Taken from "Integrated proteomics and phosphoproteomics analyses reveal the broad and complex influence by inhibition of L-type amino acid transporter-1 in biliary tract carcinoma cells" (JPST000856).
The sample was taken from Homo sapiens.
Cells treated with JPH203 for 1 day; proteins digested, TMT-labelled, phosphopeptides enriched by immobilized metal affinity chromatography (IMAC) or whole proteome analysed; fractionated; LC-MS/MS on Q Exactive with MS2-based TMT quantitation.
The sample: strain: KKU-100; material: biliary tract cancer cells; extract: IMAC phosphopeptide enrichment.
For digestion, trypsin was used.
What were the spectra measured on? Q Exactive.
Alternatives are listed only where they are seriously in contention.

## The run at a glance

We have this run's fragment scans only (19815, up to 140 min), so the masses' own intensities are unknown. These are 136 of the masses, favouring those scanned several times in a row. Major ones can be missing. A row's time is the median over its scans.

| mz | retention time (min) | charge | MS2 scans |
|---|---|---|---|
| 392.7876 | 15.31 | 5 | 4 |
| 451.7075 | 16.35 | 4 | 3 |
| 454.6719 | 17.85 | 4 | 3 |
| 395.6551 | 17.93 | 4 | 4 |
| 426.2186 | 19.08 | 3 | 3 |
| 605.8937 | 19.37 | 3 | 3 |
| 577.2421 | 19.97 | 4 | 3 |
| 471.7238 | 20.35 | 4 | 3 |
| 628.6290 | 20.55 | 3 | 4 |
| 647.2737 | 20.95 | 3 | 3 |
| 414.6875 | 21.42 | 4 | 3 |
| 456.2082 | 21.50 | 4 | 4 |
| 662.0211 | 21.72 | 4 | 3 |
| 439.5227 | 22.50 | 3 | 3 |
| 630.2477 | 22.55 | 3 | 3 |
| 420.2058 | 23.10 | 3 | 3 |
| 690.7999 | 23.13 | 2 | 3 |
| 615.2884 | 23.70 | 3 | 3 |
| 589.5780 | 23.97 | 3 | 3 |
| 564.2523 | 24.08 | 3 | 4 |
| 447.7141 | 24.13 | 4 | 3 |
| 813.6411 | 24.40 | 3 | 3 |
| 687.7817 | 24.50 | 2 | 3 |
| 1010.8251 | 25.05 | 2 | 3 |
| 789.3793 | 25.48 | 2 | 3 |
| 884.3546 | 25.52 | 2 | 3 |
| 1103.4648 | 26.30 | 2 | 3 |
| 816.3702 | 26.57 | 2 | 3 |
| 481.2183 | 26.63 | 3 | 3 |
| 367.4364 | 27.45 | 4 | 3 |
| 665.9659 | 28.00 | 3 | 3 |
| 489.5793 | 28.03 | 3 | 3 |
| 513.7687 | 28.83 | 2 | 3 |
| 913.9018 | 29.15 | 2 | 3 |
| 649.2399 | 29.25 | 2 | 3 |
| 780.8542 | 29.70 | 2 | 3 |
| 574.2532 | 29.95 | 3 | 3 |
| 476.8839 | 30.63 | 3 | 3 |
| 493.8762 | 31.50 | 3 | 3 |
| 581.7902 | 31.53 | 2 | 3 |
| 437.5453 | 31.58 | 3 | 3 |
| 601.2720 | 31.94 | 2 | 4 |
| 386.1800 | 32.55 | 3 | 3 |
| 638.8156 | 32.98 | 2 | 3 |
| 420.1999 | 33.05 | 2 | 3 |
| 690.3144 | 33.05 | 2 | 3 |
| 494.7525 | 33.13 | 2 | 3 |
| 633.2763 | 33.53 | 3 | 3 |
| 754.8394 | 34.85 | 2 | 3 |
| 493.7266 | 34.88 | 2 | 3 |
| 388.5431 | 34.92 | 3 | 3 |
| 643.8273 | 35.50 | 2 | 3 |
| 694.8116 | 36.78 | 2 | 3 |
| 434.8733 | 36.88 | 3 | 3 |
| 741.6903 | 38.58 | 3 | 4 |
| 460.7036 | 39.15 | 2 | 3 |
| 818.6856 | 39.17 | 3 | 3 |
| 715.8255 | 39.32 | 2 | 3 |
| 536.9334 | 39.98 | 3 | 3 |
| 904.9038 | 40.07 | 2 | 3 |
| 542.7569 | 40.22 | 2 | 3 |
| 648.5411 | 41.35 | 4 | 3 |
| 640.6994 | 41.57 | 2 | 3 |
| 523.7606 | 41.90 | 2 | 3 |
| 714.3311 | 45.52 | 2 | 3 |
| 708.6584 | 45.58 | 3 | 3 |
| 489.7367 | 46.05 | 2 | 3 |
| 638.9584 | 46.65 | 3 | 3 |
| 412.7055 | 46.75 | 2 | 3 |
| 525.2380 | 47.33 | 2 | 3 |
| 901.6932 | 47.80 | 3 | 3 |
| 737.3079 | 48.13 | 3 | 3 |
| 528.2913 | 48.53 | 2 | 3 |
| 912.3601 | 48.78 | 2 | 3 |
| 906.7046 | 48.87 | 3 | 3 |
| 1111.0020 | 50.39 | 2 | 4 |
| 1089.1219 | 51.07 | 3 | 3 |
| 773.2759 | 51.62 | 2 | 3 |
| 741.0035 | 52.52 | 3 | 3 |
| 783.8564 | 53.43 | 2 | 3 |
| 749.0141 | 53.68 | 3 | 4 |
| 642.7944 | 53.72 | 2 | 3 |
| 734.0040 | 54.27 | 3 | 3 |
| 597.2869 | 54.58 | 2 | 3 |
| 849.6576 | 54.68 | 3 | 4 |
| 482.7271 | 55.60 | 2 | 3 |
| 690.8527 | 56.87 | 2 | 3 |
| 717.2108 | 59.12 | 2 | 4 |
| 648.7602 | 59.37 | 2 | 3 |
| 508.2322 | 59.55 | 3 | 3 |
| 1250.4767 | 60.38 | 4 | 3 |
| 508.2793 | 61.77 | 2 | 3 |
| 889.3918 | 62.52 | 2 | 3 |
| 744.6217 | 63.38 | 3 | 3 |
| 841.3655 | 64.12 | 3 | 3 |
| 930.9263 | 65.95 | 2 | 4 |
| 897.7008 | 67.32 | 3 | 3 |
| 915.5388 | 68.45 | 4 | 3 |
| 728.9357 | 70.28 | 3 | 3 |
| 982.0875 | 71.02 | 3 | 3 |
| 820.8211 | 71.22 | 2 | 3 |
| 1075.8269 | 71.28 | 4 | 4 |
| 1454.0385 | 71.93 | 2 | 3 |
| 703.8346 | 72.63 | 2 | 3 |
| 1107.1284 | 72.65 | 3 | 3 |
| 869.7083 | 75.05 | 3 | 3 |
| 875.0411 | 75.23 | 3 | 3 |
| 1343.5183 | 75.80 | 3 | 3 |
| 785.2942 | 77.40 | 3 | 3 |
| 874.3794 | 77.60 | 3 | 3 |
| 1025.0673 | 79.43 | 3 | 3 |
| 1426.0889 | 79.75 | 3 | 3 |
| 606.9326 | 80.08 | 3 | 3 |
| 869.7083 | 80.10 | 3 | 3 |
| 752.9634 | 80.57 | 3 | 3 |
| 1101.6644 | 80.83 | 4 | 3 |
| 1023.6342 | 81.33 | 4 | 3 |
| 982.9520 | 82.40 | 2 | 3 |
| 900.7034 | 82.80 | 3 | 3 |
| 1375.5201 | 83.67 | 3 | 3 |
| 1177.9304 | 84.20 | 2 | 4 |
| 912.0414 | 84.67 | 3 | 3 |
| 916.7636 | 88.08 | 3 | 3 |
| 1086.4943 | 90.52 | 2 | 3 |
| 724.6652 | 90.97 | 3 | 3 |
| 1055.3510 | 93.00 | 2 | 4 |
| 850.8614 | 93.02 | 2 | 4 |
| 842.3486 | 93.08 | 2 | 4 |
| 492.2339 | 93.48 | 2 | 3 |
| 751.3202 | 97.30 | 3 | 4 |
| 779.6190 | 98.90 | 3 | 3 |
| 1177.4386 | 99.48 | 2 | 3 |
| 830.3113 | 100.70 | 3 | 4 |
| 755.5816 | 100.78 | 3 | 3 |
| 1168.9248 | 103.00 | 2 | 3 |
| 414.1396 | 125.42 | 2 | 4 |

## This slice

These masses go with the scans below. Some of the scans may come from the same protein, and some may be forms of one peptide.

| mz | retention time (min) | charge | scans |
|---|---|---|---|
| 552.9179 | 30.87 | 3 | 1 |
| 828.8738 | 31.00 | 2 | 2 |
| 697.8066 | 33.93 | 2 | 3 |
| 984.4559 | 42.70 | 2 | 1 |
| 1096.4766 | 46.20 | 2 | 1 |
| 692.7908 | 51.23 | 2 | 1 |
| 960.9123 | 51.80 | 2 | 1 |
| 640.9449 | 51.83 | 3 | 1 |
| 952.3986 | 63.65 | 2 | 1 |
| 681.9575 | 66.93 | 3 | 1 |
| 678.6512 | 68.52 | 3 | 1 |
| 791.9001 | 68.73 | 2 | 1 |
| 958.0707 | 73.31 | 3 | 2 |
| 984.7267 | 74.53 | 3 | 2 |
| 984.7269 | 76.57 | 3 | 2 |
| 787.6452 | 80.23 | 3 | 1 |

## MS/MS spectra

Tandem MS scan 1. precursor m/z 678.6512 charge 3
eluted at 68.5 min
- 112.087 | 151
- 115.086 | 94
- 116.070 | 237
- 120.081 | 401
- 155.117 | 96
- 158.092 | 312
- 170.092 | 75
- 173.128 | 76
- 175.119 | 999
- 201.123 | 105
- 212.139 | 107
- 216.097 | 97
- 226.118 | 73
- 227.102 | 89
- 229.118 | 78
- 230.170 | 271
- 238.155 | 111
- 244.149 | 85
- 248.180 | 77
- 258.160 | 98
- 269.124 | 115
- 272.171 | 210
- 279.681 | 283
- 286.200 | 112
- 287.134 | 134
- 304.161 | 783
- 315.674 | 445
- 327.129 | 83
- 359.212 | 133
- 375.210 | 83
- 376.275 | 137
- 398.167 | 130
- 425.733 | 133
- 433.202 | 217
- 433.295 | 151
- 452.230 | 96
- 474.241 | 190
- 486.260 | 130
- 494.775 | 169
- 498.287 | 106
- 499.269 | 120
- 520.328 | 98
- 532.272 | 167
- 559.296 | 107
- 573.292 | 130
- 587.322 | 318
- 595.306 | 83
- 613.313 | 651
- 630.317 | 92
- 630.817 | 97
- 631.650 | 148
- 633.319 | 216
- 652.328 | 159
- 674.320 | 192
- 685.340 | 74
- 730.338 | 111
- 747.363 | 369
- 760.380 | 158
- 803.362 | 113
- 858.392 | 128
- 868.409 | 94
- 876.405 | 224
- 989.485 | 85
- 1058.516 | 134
Top hit: [+229.1629]-ERDFTS[+79.9663]LENTVEER, 85%; or [+229.1629]-ERDFT[+79.9663]SLENTVEER, 15%
The site of the modification is ambiguous.
From: Cytoskeleton-associated protein 4 (CKAP4, Q07065)
Explained peaks under the best match: {"175.119": "y1", "304.161": "y2", "433.202": "y3", "532.272": "y4", "633.319": "y5", "747.363": "y6", "876.405": "y7", "989.485": "y8", "359.212": "b1", "258.160": "b2^2", "315.674": "b3^2", "158.092": "y1-NH3", "287.134": "y2-NH3", "730.338": "y6-NH3", "858.392": "y7-H2O", "1058.516": "y9-H3PO4", "498.287": "b2-NH3", "613.313": "b3-NH3", "760.380": "b4-NH3", "474.241": "b6-H3PO4^2", "595.306": "b8-H3PO4^2", "652.328": "b9-H3PO4^2", "173.128": "internal-TV-CO", "201.123": "internal-TV", "216.097": "internal-NT", "229.118": "internal-VE", "112.087": "Imm-R-NH3", "120.081": "Imm-F", "230.170": "tag ion"}

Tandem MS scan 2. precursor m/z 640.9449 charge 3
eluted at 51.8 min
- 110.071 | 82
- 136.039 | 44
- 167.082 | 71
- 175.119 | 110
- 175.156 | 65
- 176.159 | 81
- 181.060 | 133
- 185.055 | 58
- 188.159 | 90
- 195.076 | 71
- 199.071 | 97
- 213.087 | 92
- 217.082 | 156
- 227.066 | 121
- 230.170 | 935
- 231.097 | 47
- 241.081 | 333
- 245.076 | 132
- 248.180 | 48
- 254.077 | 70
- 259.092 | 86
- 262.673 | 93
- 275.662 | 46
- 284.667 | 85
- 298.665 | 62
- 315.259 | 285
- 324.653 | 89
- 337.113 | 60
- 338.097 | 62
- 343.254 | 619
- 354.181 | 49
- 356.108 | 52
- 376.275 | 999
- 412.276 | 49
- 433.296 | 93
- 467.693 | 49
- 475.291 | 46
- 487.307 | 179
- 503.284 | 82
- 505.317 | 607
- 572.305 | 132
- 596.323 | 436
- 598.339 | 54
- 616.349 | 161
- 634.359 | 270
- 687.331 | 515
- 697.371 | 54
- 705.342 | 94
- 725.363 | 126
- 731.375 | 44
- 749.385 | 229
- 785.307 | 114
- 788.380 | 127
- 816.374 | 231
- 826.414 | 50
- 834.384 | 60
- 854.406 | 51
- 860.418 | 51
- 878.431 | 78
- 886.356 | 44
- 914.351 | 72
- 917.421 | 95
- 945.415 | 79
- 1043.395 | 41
Top hit: [+229.1629]-IC[+57.0215]S[+79.9663]DEEEDEEK[+229.1629], 99%
From: Ubinuclein-1 (UBN1, Q9NPG3)
Explained peaks: {"376.275": "y1", "505.317": "y2", "634.359": "y3", "749.385": "y4", "878.431": "y5", "343.254": "b1", "503.284": "b2", "785.307": "b4", "914.351": "b5", "1043.395": "b6", "487.307": "y2-H2O", "616.349": "y3-H2O", "731.375": "y4-H2O", "860.418": "y5-H2O", "572.305": "b3-H3PO4", "687.331": "b4-H3PO4", "816.374": "b5-H3PO4", "945.415": "b6-H3PO4", "315.259": "a1", "475.291": "a2", "886.356": "a5", "217.082": "internal-DE-CO", "227.066": "internal-DE-H2O", "231.097": "internal-EE-CO", "241.081": "internal-EE-H2O", "245.076": "internal-DE", "259.092": "internal-EE", "230.170": "tag ion"}

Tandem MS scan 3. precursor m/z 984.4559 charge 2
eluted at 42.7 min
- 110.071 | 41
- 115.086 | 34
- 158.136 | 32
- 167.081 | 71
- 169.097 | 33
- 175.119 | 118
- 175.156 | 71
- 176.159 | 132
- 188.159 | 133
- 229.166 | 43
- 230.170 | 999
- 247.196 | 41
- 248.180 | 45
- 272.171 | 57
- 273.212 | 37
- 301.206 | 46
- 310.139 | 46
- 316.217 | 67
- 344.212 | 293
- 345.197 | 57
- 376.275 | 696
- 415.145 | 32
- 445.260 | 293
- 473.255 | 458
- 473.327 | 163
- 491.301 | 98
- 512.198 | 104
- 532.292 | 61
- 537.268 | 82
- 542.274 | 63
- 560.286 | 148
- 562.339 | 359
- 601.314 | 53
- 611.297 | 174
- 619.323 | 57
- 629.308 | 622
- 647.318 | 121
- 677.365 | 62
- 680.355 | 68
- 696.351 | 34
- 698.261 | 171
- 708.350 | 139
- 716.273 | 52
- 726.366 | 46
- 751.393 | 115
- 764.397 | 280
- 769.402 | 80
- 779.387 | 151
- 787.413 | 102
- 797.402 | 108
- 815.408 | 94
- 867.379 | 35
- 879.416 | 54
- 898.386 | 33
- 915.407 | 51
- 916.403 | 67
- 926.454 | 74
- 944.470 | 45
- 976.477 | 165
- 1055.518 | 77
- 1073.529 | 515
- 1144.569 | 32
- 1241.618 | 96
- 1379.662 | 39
Top hit: [+229.1629]-NESS[+79.9663]PAPPDSDADK[+229.1629], 99%
From: Nonsense-mediated mRNA decay factor SMG8 (SMG8, Q8ND04)
Explained peaks: {"376.275": "y1", "491.301": "y2", "562.339": "y3", "677.365": "y4", "764.397": "y5", "879.416": "y6", "976.477": "y7", "1073.529": "y8", "537.268": "y8^2", "1144.569": "y9", "1241.618": "y10", "344.212": "b1", "473.255": "b2", "560.286": "b3", "1055.518": "y8-H2O", "542.274": "b3-H2O", "629.308": "b4-H3PO4", "726.366": "b5-H3PO4", "797.402": "b6-H3PO4", "316.217": "a1", "445.260": "a2", "532.292": "a3", "169.097": "internal-PA", "310.139": "internal-PPD", "415.145": "internal-PDSD", "512.198": "internal-PPDSD", "230.170": "tag ion"}

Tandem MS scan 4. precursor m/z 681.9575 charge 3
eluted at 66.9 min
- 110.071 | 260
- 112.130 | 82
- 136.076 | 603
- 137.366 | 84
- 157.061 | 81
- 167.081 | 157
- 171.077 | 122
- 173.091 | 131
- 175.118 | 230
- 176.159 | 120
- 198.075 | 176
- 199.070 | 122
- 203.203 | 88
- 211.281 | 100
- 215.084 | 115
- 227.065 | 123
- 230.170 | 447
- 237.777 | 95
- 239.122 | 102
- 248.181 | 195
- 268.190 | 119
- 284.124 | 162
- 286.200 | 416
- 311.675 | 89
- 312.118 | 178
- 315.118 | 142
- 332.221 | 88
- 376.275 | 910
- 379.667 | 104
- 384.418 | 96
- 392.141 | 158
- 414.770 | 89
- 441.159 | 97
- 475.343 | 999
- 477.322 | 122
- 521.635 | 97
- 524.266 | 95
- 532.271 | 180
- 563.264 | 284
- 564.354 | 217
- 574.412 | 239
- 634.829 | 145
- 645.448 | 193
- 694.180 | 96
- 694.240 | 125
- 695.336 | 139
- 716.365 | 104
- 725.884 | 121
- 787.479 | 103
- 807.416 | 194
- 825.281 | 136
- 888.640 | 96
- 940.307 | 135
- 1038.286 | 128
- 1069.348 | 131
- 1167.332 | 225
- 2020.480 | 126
Top hit: [+42.0106]-S[+79.9663]DQDHSMDEMTAVVK[+229.1629], 70%; or [+42.0106]-SDQDHS[+79.9663]MDEMTAVVK[+229.1629], 30%
The site of the modification is ambiguous.
From: Transcription factor Sp1 (SP1, P08047)
Explained peaks under the best match: {"376.275": "y1", "475.343": "y2", "574.412": "y3", "645.448": "y4", "1038.286": "b8", "1167.332": "b9", "227.065": "b2-H3PO4", "694.240": "b6-H3PO4", "825.281": "b7-H3PO4", "940.307": "b8-H3PO4", "1069.348": "b9-H3PO4", "110.071": "Imm-H", "230.170": "tag ion"}

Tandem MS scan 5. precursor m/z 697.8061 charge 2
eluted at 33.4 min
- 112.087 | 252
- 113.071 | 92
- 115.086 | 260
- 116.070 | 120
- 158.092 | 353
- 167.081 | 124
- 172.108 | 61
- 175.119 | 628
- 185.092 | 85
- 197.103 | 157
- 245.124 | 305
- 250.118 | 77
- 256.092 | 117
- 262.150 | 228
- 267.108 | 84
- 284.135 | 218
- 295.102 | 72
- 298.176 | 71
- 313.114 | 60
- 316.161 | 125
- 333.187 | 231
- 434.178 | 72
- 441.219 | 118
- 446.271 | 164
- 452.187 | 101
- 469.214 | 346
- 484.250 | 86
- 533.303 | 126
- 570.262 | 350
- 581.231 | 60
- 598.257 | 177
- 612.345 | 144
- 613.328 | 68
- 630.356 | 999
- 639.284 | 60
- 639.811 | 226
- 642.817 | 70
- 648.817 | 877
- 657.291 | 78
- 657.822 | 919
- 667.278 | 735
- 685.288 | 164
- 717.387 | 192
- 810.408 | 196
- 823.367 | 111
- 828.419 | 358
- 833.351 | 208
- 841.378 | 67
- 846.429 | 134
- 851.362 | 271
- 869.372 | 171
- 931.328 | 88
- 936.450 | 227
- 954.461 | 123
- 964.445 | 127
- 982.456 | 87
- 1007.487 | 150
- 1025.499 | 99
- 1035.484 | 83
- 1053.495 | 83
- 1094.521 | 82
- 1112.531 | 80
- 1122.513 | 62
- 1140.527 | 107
Top hit: unidentified

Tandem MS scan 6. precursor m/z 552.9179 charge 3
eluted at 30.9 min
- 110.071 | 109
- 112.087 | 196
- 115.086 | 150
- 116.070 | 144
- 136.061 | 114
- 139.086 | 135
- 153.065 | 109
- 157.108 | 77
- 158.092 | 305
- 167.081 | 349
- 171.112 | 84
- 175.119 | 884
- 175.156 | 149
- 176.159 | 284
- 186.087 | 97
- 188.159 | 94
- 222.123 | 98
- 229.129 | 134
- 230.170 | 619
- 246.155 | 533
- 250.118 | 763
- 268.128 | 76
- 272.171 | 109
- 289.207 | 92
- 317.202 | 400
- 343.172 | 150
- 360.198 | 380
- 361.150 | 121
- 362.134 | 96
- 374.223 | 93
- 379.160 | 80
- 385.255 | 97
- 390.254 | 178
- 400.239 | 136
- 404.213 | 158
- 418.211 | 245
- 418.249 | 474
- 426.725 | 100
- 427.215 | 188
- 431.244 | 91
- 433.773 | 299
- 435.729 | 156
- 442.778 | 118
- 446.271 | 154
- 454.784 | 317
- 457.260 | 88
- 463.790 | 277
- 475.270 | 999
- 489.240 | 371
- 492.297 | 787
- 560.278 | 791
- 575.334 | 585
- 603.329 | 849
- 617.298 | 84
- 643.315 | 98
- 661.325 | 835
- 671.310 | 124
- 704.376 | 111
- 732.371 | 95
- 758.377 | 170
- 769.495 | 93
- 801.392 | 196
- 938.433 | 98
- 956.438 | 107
Top hit: [+229.1629]-STGQES[+79.9663]PTAENAR, 99%
From: Ribosomal biogenesis protein LAS1L (LAS1L, Q9Y4W2)
Explained peaks: {"175.119": "y1", "246.155": "y2", "360.198": "y3", "489.240": "y4", "560.278": "y5", "661.325": "y6", "758.377": "y7", "317.202": "b1", "418.249": "b2", "475.270": "b3", "603.329": "b4", "732.371": "b5", "157.108": "y1-H2O", "158.092": "y1-NH3", "229.129": "y2-NH3", "343.172": "y3-NH3", "643.315": "y6-H2O", "956.438": "y9-H3PO4", "400.239": "b2-H2O", "457.260": "b3-H2O", "801.392": "b6-H3PO4", "289.207": "a1", "390.254": "a2", "575.334": "a4", "704.376": "a5", "186.087": "internal-GQ", "112.087": "Imm-R-NH3", "230.170": "tag ion"}

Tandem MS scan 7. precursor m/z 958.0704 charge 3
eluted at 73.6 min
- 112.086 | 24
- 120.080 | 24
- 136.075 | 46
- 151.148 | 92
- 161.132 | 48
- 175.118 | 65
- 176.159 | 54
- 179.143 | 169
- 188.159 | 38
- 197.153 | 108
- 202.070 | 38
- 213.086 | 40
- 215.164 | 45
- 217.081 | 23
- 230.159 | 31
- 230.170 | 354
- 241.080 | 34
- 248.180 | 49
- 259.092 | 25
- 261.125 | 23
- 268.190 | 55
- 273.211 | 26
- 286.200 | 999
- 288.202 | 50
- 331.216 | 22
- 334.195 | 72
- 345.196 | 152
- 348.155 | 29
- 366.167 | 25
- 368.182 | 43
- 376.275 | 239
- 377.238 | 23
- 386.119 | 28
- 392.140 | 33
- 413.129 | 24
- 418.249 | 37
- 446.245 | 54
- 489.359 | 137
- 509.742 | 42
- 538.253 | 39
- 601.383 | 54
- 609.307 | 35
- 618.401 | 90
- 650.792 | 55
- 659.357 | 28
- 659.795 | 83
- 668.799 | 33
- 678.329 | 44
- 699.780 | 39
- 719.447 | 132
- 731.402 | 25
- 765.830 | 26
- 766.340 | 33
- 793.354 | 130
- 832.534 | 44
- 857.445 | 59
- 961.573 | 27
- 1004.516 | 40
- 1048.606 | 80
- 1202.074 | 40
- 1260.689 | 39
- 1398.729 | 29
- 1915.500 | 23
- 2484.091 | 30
Top hit: [+229.1629]-DTYS[+79.9663]DRSGS[+79.9663]SS[+79.9663]PDSEITELK[+229.1629], 25%; or [+229.1629]-DTYS[+79.9663]DRSGSS[+79.9663]S[+79.9663]PDSEITELK[+229.1629], 20%; or [+229.1629]-DTYS[+79.9663]DRS[+79.9663]GSSS[+79.9663]PDSEITELK[+229.1629], 20%; or [+229.1629]-DTYS[+79.9663]DRS[+79.9663]GSS[+79.9663]SPDSEITELK[+229.1629], 5%
The site of the modification is ambiguous.
From: CTP synthase 1 (CTPS1, P17812), if the peptide is right
Explained peaks under the best match: {"376.275": "y1", "489.359": "y2", "618.401": "y3", "719.447": "y4", "832.534": "y5", "961.573": "y6", "1048.606": "y7", "1260.689": "y9", "345.196": "b1", "446.245": "b2", "609.307": "b3", "678.329": "b4-H3PO4", "793.354": "b5-H3PO4", "418.249": "a2", "112.086": "Imm-R-NH3", "136.075": "Imm-Y", "230.170": "tag ion"}

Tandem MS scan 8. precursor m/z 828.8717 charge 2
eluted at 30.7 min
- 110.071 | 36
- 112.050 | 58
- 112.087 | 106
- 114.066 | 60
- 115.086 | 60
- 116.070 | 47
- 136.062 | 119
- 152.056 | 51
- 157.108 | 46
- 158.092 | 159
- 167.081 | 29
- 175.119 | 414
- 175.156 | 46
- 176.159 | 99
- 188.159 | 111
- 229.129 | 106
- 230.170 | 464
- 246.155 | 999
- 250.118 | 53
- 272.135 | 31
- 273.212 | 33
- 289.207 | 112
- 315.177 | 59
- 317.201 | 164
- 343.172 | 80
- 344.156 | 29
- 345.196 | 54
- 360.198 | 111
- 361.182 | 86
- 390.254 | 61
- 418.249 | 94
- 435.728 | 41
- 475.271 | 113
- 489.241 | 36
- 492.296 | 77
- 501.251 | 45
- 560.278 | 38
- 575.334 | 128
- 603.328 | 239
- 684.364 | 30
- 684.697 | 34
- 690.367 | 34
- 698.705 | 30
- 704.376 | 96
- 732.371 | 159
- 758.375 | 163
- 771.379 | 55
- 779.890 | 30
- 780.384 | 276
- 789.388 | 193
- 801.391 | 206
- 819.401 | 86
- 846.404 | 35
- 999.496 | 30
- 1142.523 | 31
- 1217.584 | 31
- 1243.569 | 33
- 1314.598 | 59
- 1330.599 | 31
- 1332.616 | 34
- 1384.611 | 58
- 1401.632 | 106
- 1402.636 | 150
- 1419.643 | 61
The same neutral mass as scan 6, at another charge and at about the same time. The peaks in common include scan 6's b4, b5, y1, y2, y3, y4, y5 and y7.
Top hit: [+229.1629]-STGQES[+79.9663]PTAENAR, 95%
From: Ribosomal biogenesis protein LAS1L (LAS1L, Q9Y4W2)
Explained peaks: {"175.119": "y1", "246.155": "y2", "360.198": "y3", "489.241": "y4", "560.278": "y5", "758.375": "y7", "317.201": "b1", "418.249": "b2", "475.271": "b3", "603.328": "b4", "732.371": "b5", "157.108": "y1-H2O", "158.092": "y1-NH3", "229.129": "y2-NH3", "343.172": "y3-NH3", "801.391": "b6-H3PO4", "999.496": "b8-H3PO4", "289.207": "a1", "390.254": "a2", "575.334": "a4", "704.376": "a5", "779.890": "p-H3PO4^2", "112.087": "Imm-R-NH3", "230.170": "tag ion"}

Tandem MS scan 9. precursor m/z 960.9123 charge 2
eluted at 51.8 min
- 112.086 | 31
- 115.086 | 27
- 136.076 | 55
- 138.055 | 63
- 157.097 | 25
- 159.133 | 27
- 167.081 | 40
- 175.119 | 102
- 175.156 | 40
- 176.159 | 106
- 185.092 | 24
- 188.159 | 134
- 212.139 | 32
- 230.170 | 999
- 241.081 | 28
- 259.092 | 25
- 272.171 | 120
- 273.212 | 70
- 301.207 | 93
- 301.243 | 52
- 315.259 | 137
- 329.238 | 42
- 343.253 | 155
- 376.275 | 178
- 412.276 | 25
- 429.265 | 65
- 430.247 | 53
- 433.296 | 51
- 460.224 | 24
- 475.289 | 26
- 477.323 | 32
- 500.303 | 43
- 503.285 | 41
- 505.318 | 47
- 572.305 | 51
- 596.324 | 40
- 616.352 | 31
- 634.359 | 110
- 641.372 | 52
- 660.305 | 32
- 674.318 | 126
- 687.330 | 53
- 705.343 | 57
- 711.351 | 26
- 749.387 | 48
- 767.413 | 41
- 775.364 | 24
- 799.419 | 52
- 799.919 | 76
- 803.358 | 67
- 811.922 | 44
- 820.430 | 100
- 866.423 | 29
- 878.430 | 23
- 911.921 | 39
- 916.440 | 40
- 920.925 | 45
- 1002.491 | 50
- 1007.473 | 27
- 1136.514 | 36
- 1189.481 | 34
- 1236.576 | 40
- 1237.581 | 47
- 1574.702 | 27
The same neutral mass as scan 2, in a different charge state and at about the same time. Shared peaks include that scan's b1, b2, y1, y2, y3, y4 and y5.
Top hit: [+229.1629]-IC[+57.0215]S[+79.9663]DEEEDEEK[+229.1629], 99%
From: Ubinuclein-1 (UBN1, Q9NPG3)
Explained peaks: {"376.275": "y1", "505.318": "y2", "634.359": "y3", "749.387": "y4", "878.430": "y5", "1007.473": "y6", "1136.514": "y7", "343.253": "b1", "503.285": "b2", "616.352": "y3-H2O", "572.305": "b3-H3PO4", "687.330": "b4-H3PO4", "1189.481": "b8-H3PO4", "315.259": "a1", "475.289": "a2", "911.921": "p-H3PO4^2", "230.170": "tag ion"}

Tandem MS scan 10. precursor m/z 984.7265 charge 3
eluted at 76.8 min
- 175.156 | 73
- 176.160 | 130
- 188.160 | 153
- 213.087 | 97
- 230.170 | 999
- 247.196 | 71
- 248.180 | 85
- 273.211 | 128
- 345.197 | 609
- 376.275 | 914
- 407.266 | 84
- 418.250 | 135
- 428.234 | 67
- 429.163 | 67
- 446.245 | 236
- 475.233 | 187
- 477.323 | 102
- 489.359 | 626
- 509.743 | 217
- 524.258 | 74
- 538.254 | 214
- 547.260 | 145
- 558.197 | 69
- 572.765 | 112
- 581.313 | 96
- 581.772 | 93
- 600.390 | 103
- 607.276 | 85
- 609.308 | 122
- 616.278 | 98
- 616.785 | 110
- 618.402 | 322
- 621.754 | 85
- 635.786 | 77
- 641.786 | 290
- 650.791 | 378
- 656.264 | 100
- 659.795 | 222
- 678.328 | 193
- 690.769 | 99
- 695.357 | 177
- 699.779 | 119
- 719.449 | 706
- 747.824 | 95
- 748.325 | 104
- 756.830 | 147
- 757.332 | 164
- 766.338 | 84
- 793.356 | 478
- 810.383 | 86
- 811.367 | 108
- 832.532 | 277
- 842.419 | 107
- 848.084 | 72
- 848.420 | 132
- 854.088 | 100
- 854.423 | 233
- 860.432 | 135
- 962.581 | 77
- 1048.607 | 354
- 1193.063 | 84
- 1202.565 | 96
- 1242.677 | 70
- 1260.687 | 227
Top hit: [+229.1629]-DTYS[+79.9663]DRSGS[+79.9663]S[+79.9663]S[+79.9663]PDSEITELK[+229.1629], 50%; or [+229.1629]-DTYSDRS[+79.9663]GS[+79.9663]S[+79.9663]S[+79.9663]PDSEITELK[+229.1629], 30%; or [+229.1629]-DTYS[+79.9663]DRS[+79.9663]GSS[+79.9663]S[+79.9663]PDSEITELK[+229.1629], 5%
The site of the modification is ambiguous.
From: CTP synthase 1 (CTPS1, P17812)
Explained peaks under the best match: {"376.275": "y1", "489.359": "y2", "618.402": "y3", "719.449": "y4", "832.532": "y5", "1048.607": "y7", "1260.687": "y9", "345.197": "b1", "446.245": "b2", "609.308": "b3", "600.390": "y3-H2O", "1242.677": "y9-H2O", "428.234": "b2-H2O", "678.328": "b4-H3PO4", "793.356": "b5-H3PO4", "475.233": "b6-H3PO4^2", "547.260": "b8-H3PO4^2", "418.250": "a2", "581.313": "a3", "213.087": "internal-PD", "429.163": "internal-PDSE", "230.170": "tag ion"}

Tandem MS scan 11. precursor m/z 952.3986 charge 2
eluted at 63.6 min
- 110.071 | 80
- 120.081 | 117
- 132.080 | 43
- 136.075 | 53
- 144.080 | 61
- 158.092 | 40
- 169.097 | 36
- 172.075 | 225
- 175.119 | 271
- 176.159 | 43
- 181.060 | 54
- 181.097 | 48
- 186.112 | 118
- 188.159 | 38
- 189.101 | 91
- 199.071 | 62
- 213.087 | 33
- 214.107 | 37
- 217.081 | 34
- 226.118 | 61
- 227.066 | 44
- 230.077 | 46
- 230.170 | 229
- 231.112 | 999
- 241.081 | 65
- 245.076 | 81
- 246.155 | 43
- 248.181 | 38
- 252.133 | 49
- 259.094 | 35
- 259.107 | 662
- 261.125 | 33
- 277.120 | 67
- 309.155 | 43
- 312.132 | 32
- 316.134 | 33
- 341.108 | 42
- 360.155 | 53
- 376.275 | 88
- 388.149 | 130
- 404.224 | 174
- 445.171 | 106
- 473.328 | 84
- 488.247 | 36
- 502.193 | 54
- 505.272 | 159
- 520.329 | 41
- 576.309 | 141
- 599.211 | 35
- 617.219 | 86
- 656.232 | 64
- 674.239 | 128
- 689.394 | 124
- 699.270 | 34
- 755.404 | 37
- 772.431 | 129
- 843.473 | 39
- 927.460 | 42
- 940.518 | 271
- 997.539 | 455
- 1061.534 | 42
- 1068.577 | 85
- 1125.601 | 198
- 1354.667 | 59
Top hit: [+42.0106]-S[+79.9663]FEGGDGAGPAM[+15.9949]LATGTAR, 99%
From: Isoform 3 of Proline-rich AKT1 substrate 1 (AKT1S1, Q96B36-3)
Explained peaks: {"175.119": "y1", "246.155": "y2", "404.224": "y4", "505.272": "y5", "576.309": "y6", "689.394": "y7", "1061.534": "y11", "158.092": "y1-NH3", "488.247": "y5-NH3", "772.431": "y8-CH4SO", "940.518": "y10-CH4SO", "997.539": "y11-CH4SO", "1068.577": "y12-CH4SO", "1125.601": "y13-CH4SO", "1354.667": "y16-CH4SO", "259.107": "b2-H3PO4", "388.149": "b3-H3PO4", "445.171": "b4-H3PO4", "502.193": "b5-H3PO4", "617.219": "b6-H3PO4", "674.239": "b7-H3PO4", "226.118": "internal-AGP", "230.077": "internal-GGD", "316.134": "internal-PAM[+15.9949]", "120.081": "Imm-F"}

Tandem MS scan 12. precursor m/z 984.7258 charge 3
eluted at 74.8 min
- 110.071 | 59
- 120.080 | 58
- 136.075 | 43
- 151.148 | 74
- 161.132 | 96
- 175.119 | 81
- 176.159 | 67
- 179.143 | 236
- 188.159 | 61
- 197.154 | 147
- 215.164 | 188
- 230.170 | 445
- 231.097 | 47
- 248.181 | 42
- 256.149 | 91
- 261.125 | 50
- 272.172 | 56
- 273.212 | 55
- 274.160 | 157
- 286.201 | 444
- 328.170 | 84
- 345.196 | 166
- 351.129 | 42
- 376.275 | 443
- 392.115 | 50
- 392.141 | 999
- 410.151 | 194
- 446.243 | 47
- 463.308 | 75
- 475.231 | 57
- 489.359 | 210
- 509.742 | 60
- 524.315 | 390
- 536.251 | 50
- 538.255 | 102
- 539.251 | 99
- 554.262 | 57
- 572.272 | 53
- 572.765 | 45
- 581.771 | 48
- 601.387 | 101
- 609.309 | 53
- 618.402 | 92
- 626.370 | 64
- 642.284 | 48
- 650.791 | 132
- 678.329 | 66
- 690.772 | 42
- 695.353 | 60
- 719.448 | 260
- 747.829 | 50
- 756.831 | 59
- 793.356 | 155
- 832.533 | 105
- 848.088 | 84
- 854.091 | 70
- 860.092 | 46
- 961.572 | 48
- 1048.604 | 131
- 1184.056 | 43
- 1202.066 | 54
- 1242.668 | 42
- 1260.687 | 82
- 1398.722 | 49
Top hit: [+229.1629]-DTYS[+79.9663]DRSGS[+79.9663]S[+79.9663]S[+79.9663]PDSEITELK[+229.1629], 35%; or [+229.1629]-DTYS[+79.9663]DRS[+79.9663]GSS[+79.9663]S[+79.9663]PDSEITELK[+229.1629], 30%; or [+229.1629]-DTYS[+79.9663]DRS[+79.9663]GS[+79.9663]SS[+79.9663]PDSEITELK[+229.1629], 20%
The site of the modification is ambiguous.
From: CTP synthase 1 (CTPS1, P17812)
Explained peaks under the best match: {"376.275": "y1", "489.359": "y2", "618.402": "y3", "719.448": "y4", "832.533": "y5", "961.572": "y6", "1048.604": "y7", "1260.687": "y9", "345.196": "b1", "446.243": "b2", "609.309": "b3", "1242.668": "y9-H2O", "678.329": "b4-H3PO4", "793.356": "b5-H3PO4", "475.231": "b6-H3PO4^2", "136.075": "Imm-Y", "230.170": "tag ion"}

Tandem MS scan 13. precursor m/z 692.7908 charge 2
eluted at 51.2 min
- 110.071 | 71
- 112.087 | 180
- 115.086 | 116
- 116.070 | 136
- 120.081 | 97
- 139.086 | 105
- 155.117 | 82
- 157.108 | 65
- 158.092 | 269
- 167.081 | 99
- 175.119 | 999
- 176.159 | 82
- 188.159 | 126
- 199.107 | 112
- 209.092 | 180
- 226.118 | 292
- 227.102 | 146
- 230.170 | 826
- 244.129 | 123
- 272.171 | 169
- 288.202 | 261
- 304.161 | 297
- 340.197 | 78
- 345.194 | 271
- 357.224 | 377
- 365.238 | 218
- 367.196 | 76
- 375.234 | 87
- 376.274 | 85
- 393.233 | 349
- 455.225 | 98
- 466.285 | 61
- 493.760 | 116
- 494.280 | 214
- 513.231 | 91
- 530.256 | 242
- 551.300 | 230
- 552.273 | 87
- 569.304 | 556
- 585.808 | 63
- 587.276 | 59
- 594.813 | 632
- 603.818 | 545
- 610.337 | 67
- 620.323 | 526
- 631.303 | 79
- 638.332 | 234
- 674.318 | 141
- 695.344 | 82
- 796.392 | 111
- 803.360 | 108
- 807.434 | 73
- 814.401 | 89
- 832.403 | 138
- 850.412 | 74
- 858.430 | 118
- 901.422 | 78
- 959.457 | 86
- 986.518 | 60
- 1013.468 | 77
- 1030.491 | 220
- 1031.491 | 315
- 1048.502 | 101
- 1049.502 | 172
Top hit: [+229.1629]-YTGS[+79.9663]PDS[+79.9663]LR, 99%
From: Plexin-A4 (PLXNA4, Q9HCM2) (or a close relative)
Explained peaks: {"175.119": "y1", "288.202": "y2", "393.233": "b1", "494.280": "b2", "551.300": "b3", "157.108": "y1-H2O", "158.092": "y1-NH3", "357.224": "y3-H3PO4", "569.304": "y5-H3PO4", "620.323": "b4-H3PO4", "832.403": "b6-H3PO4", "365.238": "a1", "466.285": "a2", "112.087": "Imm-R-NH3", "230.170": "tag ion"}

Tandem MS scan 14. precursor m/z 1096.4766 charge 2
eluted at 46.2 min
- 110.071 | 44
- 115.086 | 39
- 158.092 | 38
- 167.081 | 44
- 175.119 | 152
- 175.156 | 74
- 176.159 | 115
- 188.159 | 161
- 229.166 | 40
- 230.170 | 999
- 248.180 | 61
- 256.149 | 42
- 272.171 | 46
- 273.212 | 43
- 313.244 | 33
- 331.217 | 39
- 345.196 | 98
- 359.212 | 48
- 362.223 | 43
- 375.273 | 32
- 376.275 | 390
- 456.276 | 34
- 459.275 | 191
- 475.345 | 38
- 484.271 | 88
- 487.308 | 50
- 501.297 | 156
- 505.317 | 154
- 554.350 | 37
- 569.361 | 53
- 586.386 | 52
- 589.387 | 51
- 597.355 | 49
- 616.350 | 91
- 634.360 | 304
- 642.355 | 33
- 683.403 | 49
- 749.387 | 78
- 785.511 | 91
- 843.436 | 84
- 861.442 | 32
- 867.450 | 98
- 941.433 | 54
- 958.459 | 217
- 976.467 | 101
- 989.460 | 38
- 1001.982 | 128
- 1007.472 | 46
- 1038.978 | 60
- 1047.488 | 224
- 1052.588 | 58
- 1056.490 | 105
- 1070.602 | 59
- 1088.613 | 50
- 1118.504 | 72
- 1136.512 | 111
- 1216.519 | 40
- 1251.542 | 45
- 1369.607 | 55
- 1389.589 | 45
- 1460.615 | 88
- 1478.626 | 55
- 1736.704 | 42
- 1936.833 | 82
Against scan 2, this peptide measures about 271.13 Da heavier. The peaks in common include that scan's y1, y2, y3 and y4.
Top hit: [+229.1629]-DRIC[+57.0215]S[+79.9663]DEEEDEEK[+229.1629], 99%
From: Ubinuclein-1 (UBN1, Q9NPG3)
Explained peaks: {"376.275": "y1", "505.317": "y2", "634.360": "y3", "749.387": "y4", "1007.472": "y6", "1136.512": "y7", "1251.542": "y8", "345.196": "b1", "501.297": "b2", "487.308": "y2-H2O", "616.350": "y3-H2O", "989.460": "y6-H2O", "1118.504": "y7-H2O", "484.271": "b2-NH3", "597.355": "b3-NH3", "843.436": "b5-H3PO4", "958.459": "b6-H3PO4", "1460.615": "b10-H3PO4", "586.386": "a3", "1047.488": "p-H3PO4^2", "230.170": "tag ion"}

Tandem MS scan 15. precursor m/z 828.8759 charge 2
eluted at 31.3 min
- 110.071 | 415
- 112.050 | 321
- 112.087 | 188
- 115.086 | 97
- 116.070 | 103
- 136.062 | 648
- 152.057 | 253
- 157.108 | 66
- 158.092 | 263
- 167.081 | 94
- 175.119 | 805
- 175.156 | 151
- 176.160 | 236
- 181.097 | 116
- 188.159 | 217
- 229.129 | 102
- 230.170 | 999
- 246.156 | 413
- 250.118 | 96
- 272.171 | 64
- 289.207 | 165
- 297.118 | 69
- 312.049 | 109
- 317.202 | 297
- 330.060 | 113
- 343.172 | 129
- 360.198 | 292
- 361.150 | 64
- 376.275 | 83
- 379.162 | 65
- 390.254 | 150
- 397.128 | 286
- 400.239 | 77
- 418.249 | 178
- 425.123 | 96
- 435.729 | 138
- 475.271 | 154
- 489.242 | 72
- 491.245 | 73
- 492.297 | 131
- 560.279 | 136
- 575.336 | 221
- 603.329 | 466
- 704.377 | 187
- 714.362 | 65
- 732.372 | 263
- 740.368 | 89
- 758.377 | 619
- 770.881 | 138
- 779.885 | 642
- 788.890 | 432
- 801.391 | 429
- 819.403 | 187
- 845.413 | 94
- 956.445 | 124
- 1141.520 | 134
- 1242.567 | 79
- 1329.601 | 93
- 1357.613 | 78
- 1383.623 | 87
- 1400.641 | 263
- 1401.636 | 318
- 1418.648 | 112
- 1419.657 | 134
The same neutral mass as scan 6, in a different charge state and at about the same time. Recurring here: scan 6's b4, b5, y1, y2, y3, y4, y5 and y7.
Top hit: [+229.1629]-STGQES[+79.9663]PTAENAR, 95%
From: Ribosomal biogenesis protein LAS1L (LAS1L, Q9Y4W2)
Explained peaks: {"175.119": "y1", "246.156": "y2", "360.198": "y3", "489.242": "y4", "560.279": "y5", "758.377": "y7", "317.202": "b1", "418.249": "b2", "475.271": "b3", "603.329": "b4", "732.372": "b5", "157.108": "y1-H2O", "158.092": "y1-NH3", "229.129": "y2-NH3", "343.172": "y3-NH3", "740.368": "y7-H2O", "956.445": "y9-H3PO4", "1141.520": "y11-H3PO4", "1242.567": "y12-H3PO4", "400.239": "b2-H2O", "714.362": "b5-H2O", "801.391": "b6-H3PO4", "289.207": "a1", "390.254": "a2", "575.336": "a4", "704.377": "a5", "779.885": "p-H3PO4^2", "112.087": "Imm-R-NH3", "230.170": "tag ion"}

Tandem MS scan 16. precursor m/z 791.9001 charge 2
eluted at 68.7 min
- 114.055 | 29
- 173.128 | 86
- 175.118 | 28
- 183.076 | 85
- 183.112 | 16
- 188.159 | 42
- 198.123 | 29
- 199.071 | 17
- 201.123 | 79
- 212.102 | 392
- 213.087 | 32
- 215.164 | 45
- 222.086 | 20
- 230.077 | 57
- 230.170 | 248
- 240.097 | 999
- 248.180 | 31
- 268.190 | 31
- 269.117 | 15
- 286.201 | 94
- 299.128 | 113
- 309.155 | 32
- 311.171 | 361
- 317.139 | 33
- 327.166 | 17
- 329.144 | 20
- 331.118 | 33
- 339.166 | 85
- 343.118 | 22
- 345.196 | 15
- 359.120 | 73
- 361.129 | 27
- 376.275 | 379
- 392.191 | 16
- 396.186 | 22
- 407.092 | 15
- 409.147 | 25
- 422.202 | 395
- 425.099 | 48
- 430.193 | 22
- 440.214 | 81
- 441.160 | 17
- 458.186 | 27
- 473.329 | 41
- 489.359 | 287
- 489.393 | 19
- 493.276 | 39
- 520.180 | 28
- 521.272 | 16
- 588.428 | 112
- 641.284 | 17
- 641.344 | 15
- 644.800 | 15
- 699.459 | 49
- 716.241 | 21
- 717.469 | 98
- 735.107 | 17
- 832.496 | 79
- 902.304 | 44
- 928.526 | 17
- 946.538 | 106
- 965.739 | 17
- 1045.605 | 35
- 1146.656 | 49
Top hit: [+42.0106]-AS[+79.9663]GVTVNDEVIK[+229.1629], 99%
From: Cofilin-2 (CFL2, Q9Y281)
Explained peaks: {"376.275": "y1", "489.359": "y2", "588.428": "y3", "717.469": "y4", "832.496": "y5", "946.538": "y6", "1045.605": "y7", "1146.656": "y8", "114.055": "b1", "699.459": "y4-H2O", "928.526": "y6-H2O", "183.076": "b2-H3PO4", "240.097": "b3-H3PO4", "339.166": "b4-H3PO4", "440.214": "b5-H3PO4", "520.180": "b5-H2O", "173.128": "internal-VT-CO", "183.112": "internal-VT-H2O", "201.123": "internal-VT", "230.077": "internal-ND", "329.144": "internal-VND", "359.120": "internal-NDE", "430.193": "internal-TVND", "458.186": "internal-VNDE", "230.170": "tag ion"}

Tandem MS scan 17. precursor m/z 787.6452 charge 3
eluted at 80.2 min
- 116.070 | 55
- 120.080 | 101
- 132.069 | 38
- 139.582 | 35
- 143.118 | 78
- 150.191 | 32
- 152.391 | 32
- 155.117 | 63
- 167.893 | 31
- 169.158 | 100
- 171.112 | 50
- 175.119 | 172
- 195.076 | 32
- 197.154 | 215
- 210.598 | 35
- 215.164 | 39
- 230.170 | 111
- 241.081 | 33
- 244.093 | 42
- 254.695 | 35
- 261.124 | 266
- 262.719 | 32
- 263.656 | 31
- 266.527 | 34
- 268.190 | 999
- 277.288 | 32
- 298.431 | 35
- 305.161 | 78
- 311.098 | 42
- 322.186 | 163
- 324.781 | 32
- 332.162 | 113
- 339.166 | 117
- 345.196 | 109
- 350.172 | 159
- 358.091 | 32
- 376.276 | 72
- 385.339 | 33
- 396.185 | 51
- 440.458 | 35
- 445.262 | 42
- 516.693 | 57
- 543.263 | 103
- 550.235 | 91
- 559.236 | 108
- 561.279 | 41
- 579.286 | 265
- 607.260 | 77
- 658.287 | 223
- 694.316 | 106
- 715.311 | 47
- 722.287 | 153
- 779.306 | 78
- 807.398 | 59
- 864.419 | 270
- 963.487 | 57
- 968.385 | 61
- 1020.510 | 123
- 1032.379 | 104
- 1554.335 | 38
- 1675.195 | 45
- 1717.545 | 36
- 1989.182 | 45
Top hit: [+229.1629]-DM[+15.9949]DDGS[+79.9663]DS[+79.9663]LGVGLDQEFR, 99%
From: Ubinuclein-1 (UBN1, Q9NPG3)
Explained peaks: {"175.119": "y1", "322.186": "y2", "579.286": "y4", "694.316": "y5", "807.398": "y6", "864.419": "y7", "963.487": "y8", "1020.510": "y9", "345.196": "b1", "607.260": "b3", "722.287": "b4", "779.306": "b5", "305.161": "y2-NH3", "561.279": "y4-H2O", "543.263": "b3-CH4SO", "658.287": "b4-CH4SO", "715.311": "b5-CH4SO", "120.080": "Imm-F", "230.170": "tag ion"}

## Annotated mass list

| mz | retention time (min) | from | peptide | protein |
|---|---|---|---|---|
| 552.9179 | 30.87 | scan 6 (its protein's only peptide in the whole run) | [+229.1629]-STGQES[+79.9663]PTAENAR | LAS1L (rests on one peptide) |
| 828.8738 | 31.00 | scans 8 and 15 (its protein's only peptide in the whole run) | [+229.1629]-STGQES[+79.9663]PTAENAR | LAS1L (rests on one peptide) |
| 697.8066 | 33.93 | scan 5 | unknown | - |
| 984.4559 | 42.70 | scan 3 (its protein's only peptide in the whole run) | [+229.1629]-NESS[+79.9663]PAPPDSDADK[+229.1629] | SMG8 (rests on one peptide) |
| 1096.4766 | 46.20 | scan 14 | [+229.1629]-DRIC[+57.0215]S[+79.9663]DEEEDEEK[+229.1629] | UBN1 |
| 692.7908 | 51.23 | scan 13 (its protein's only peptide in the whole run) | [+229.1629]-YTGS[+79.9663]PDS[+79.9663]LR | PLXNA4 (or a close relative) (rests on one peptide) |
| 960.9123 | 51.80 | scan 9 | [+229.1629]-IC[+57.0215]S[+79.9663]DEEEDEEK[+229.1629] | UBN1 |
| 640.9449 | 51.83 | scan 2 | [+229.1629]-IC[+57.0215]S[+79.9663]DEEEDEEK[+229.1629] | UBN1 |
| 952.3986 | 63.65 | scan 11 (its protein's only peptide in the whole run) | [+42.0106]-S[+79.9663]FEGGDGAGPAM[+15.9949]LATGTAR | AKT1S1 (rests on one peptide) |
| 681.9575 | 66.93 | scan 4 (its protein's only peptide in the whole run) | [+42.0106]-S[+79.9663]DQDHSMDEMTAVVK[+229.1629] (site uncertain) | SP1 (rests on one peptide) |
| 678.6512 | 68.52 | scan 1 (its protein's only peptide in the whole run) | [+229.1629]-ERDFTS[+79.9663]LENTVEER (site uncertain) | CKAP4 (rests on one peptide) |
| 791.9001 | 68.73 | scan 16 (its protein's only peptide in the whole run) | [+42.0106]-AS[+79.9663]GVTVNDEVIK[+229.1629] | CFL2 (rests on one peptide) |
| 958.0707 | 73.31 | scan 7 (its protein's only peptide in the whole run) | [+229.1629]-DTYS[+79.9663]DRSGS[+79.9663]SS[+79.9663]PDSEITELK[+229.1629] (only a guess) | CTPS1, if the peptide is right (rests on one peptide) |
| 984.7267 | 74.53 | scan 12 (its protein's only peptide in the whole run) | [+229.1629]-DTYS[+79.9663]DRSGS[+79.9663]S[+79.9663]S[+79.9663]PDSEITELK[+229.1629] (site uncertain) | CTPS1 (rests on one peptide) |
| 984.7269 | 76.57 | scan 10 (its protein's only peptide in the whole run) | [+229.1629]-DTYS[+79.9663]DRSGS[+79.9663]S[+79.9663]S[+79.9663]PDSEITELK[+229.1629] (site uncertain) | CTPS1 (rests on one peptide) |
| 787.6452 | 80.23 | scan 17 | [+229.1629]-DM[+15.9949]DDGS[+79.9663]DS[+79.9663]LGVGLDQEFR | UBN1 |

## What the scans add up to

- Scans 2, 9, 14 and 17: 3 peptides of Ubinuclein-1 (UBN1, Q9NPG3). These scans cover residues 331-348 and 489-501 of its 1134 residues.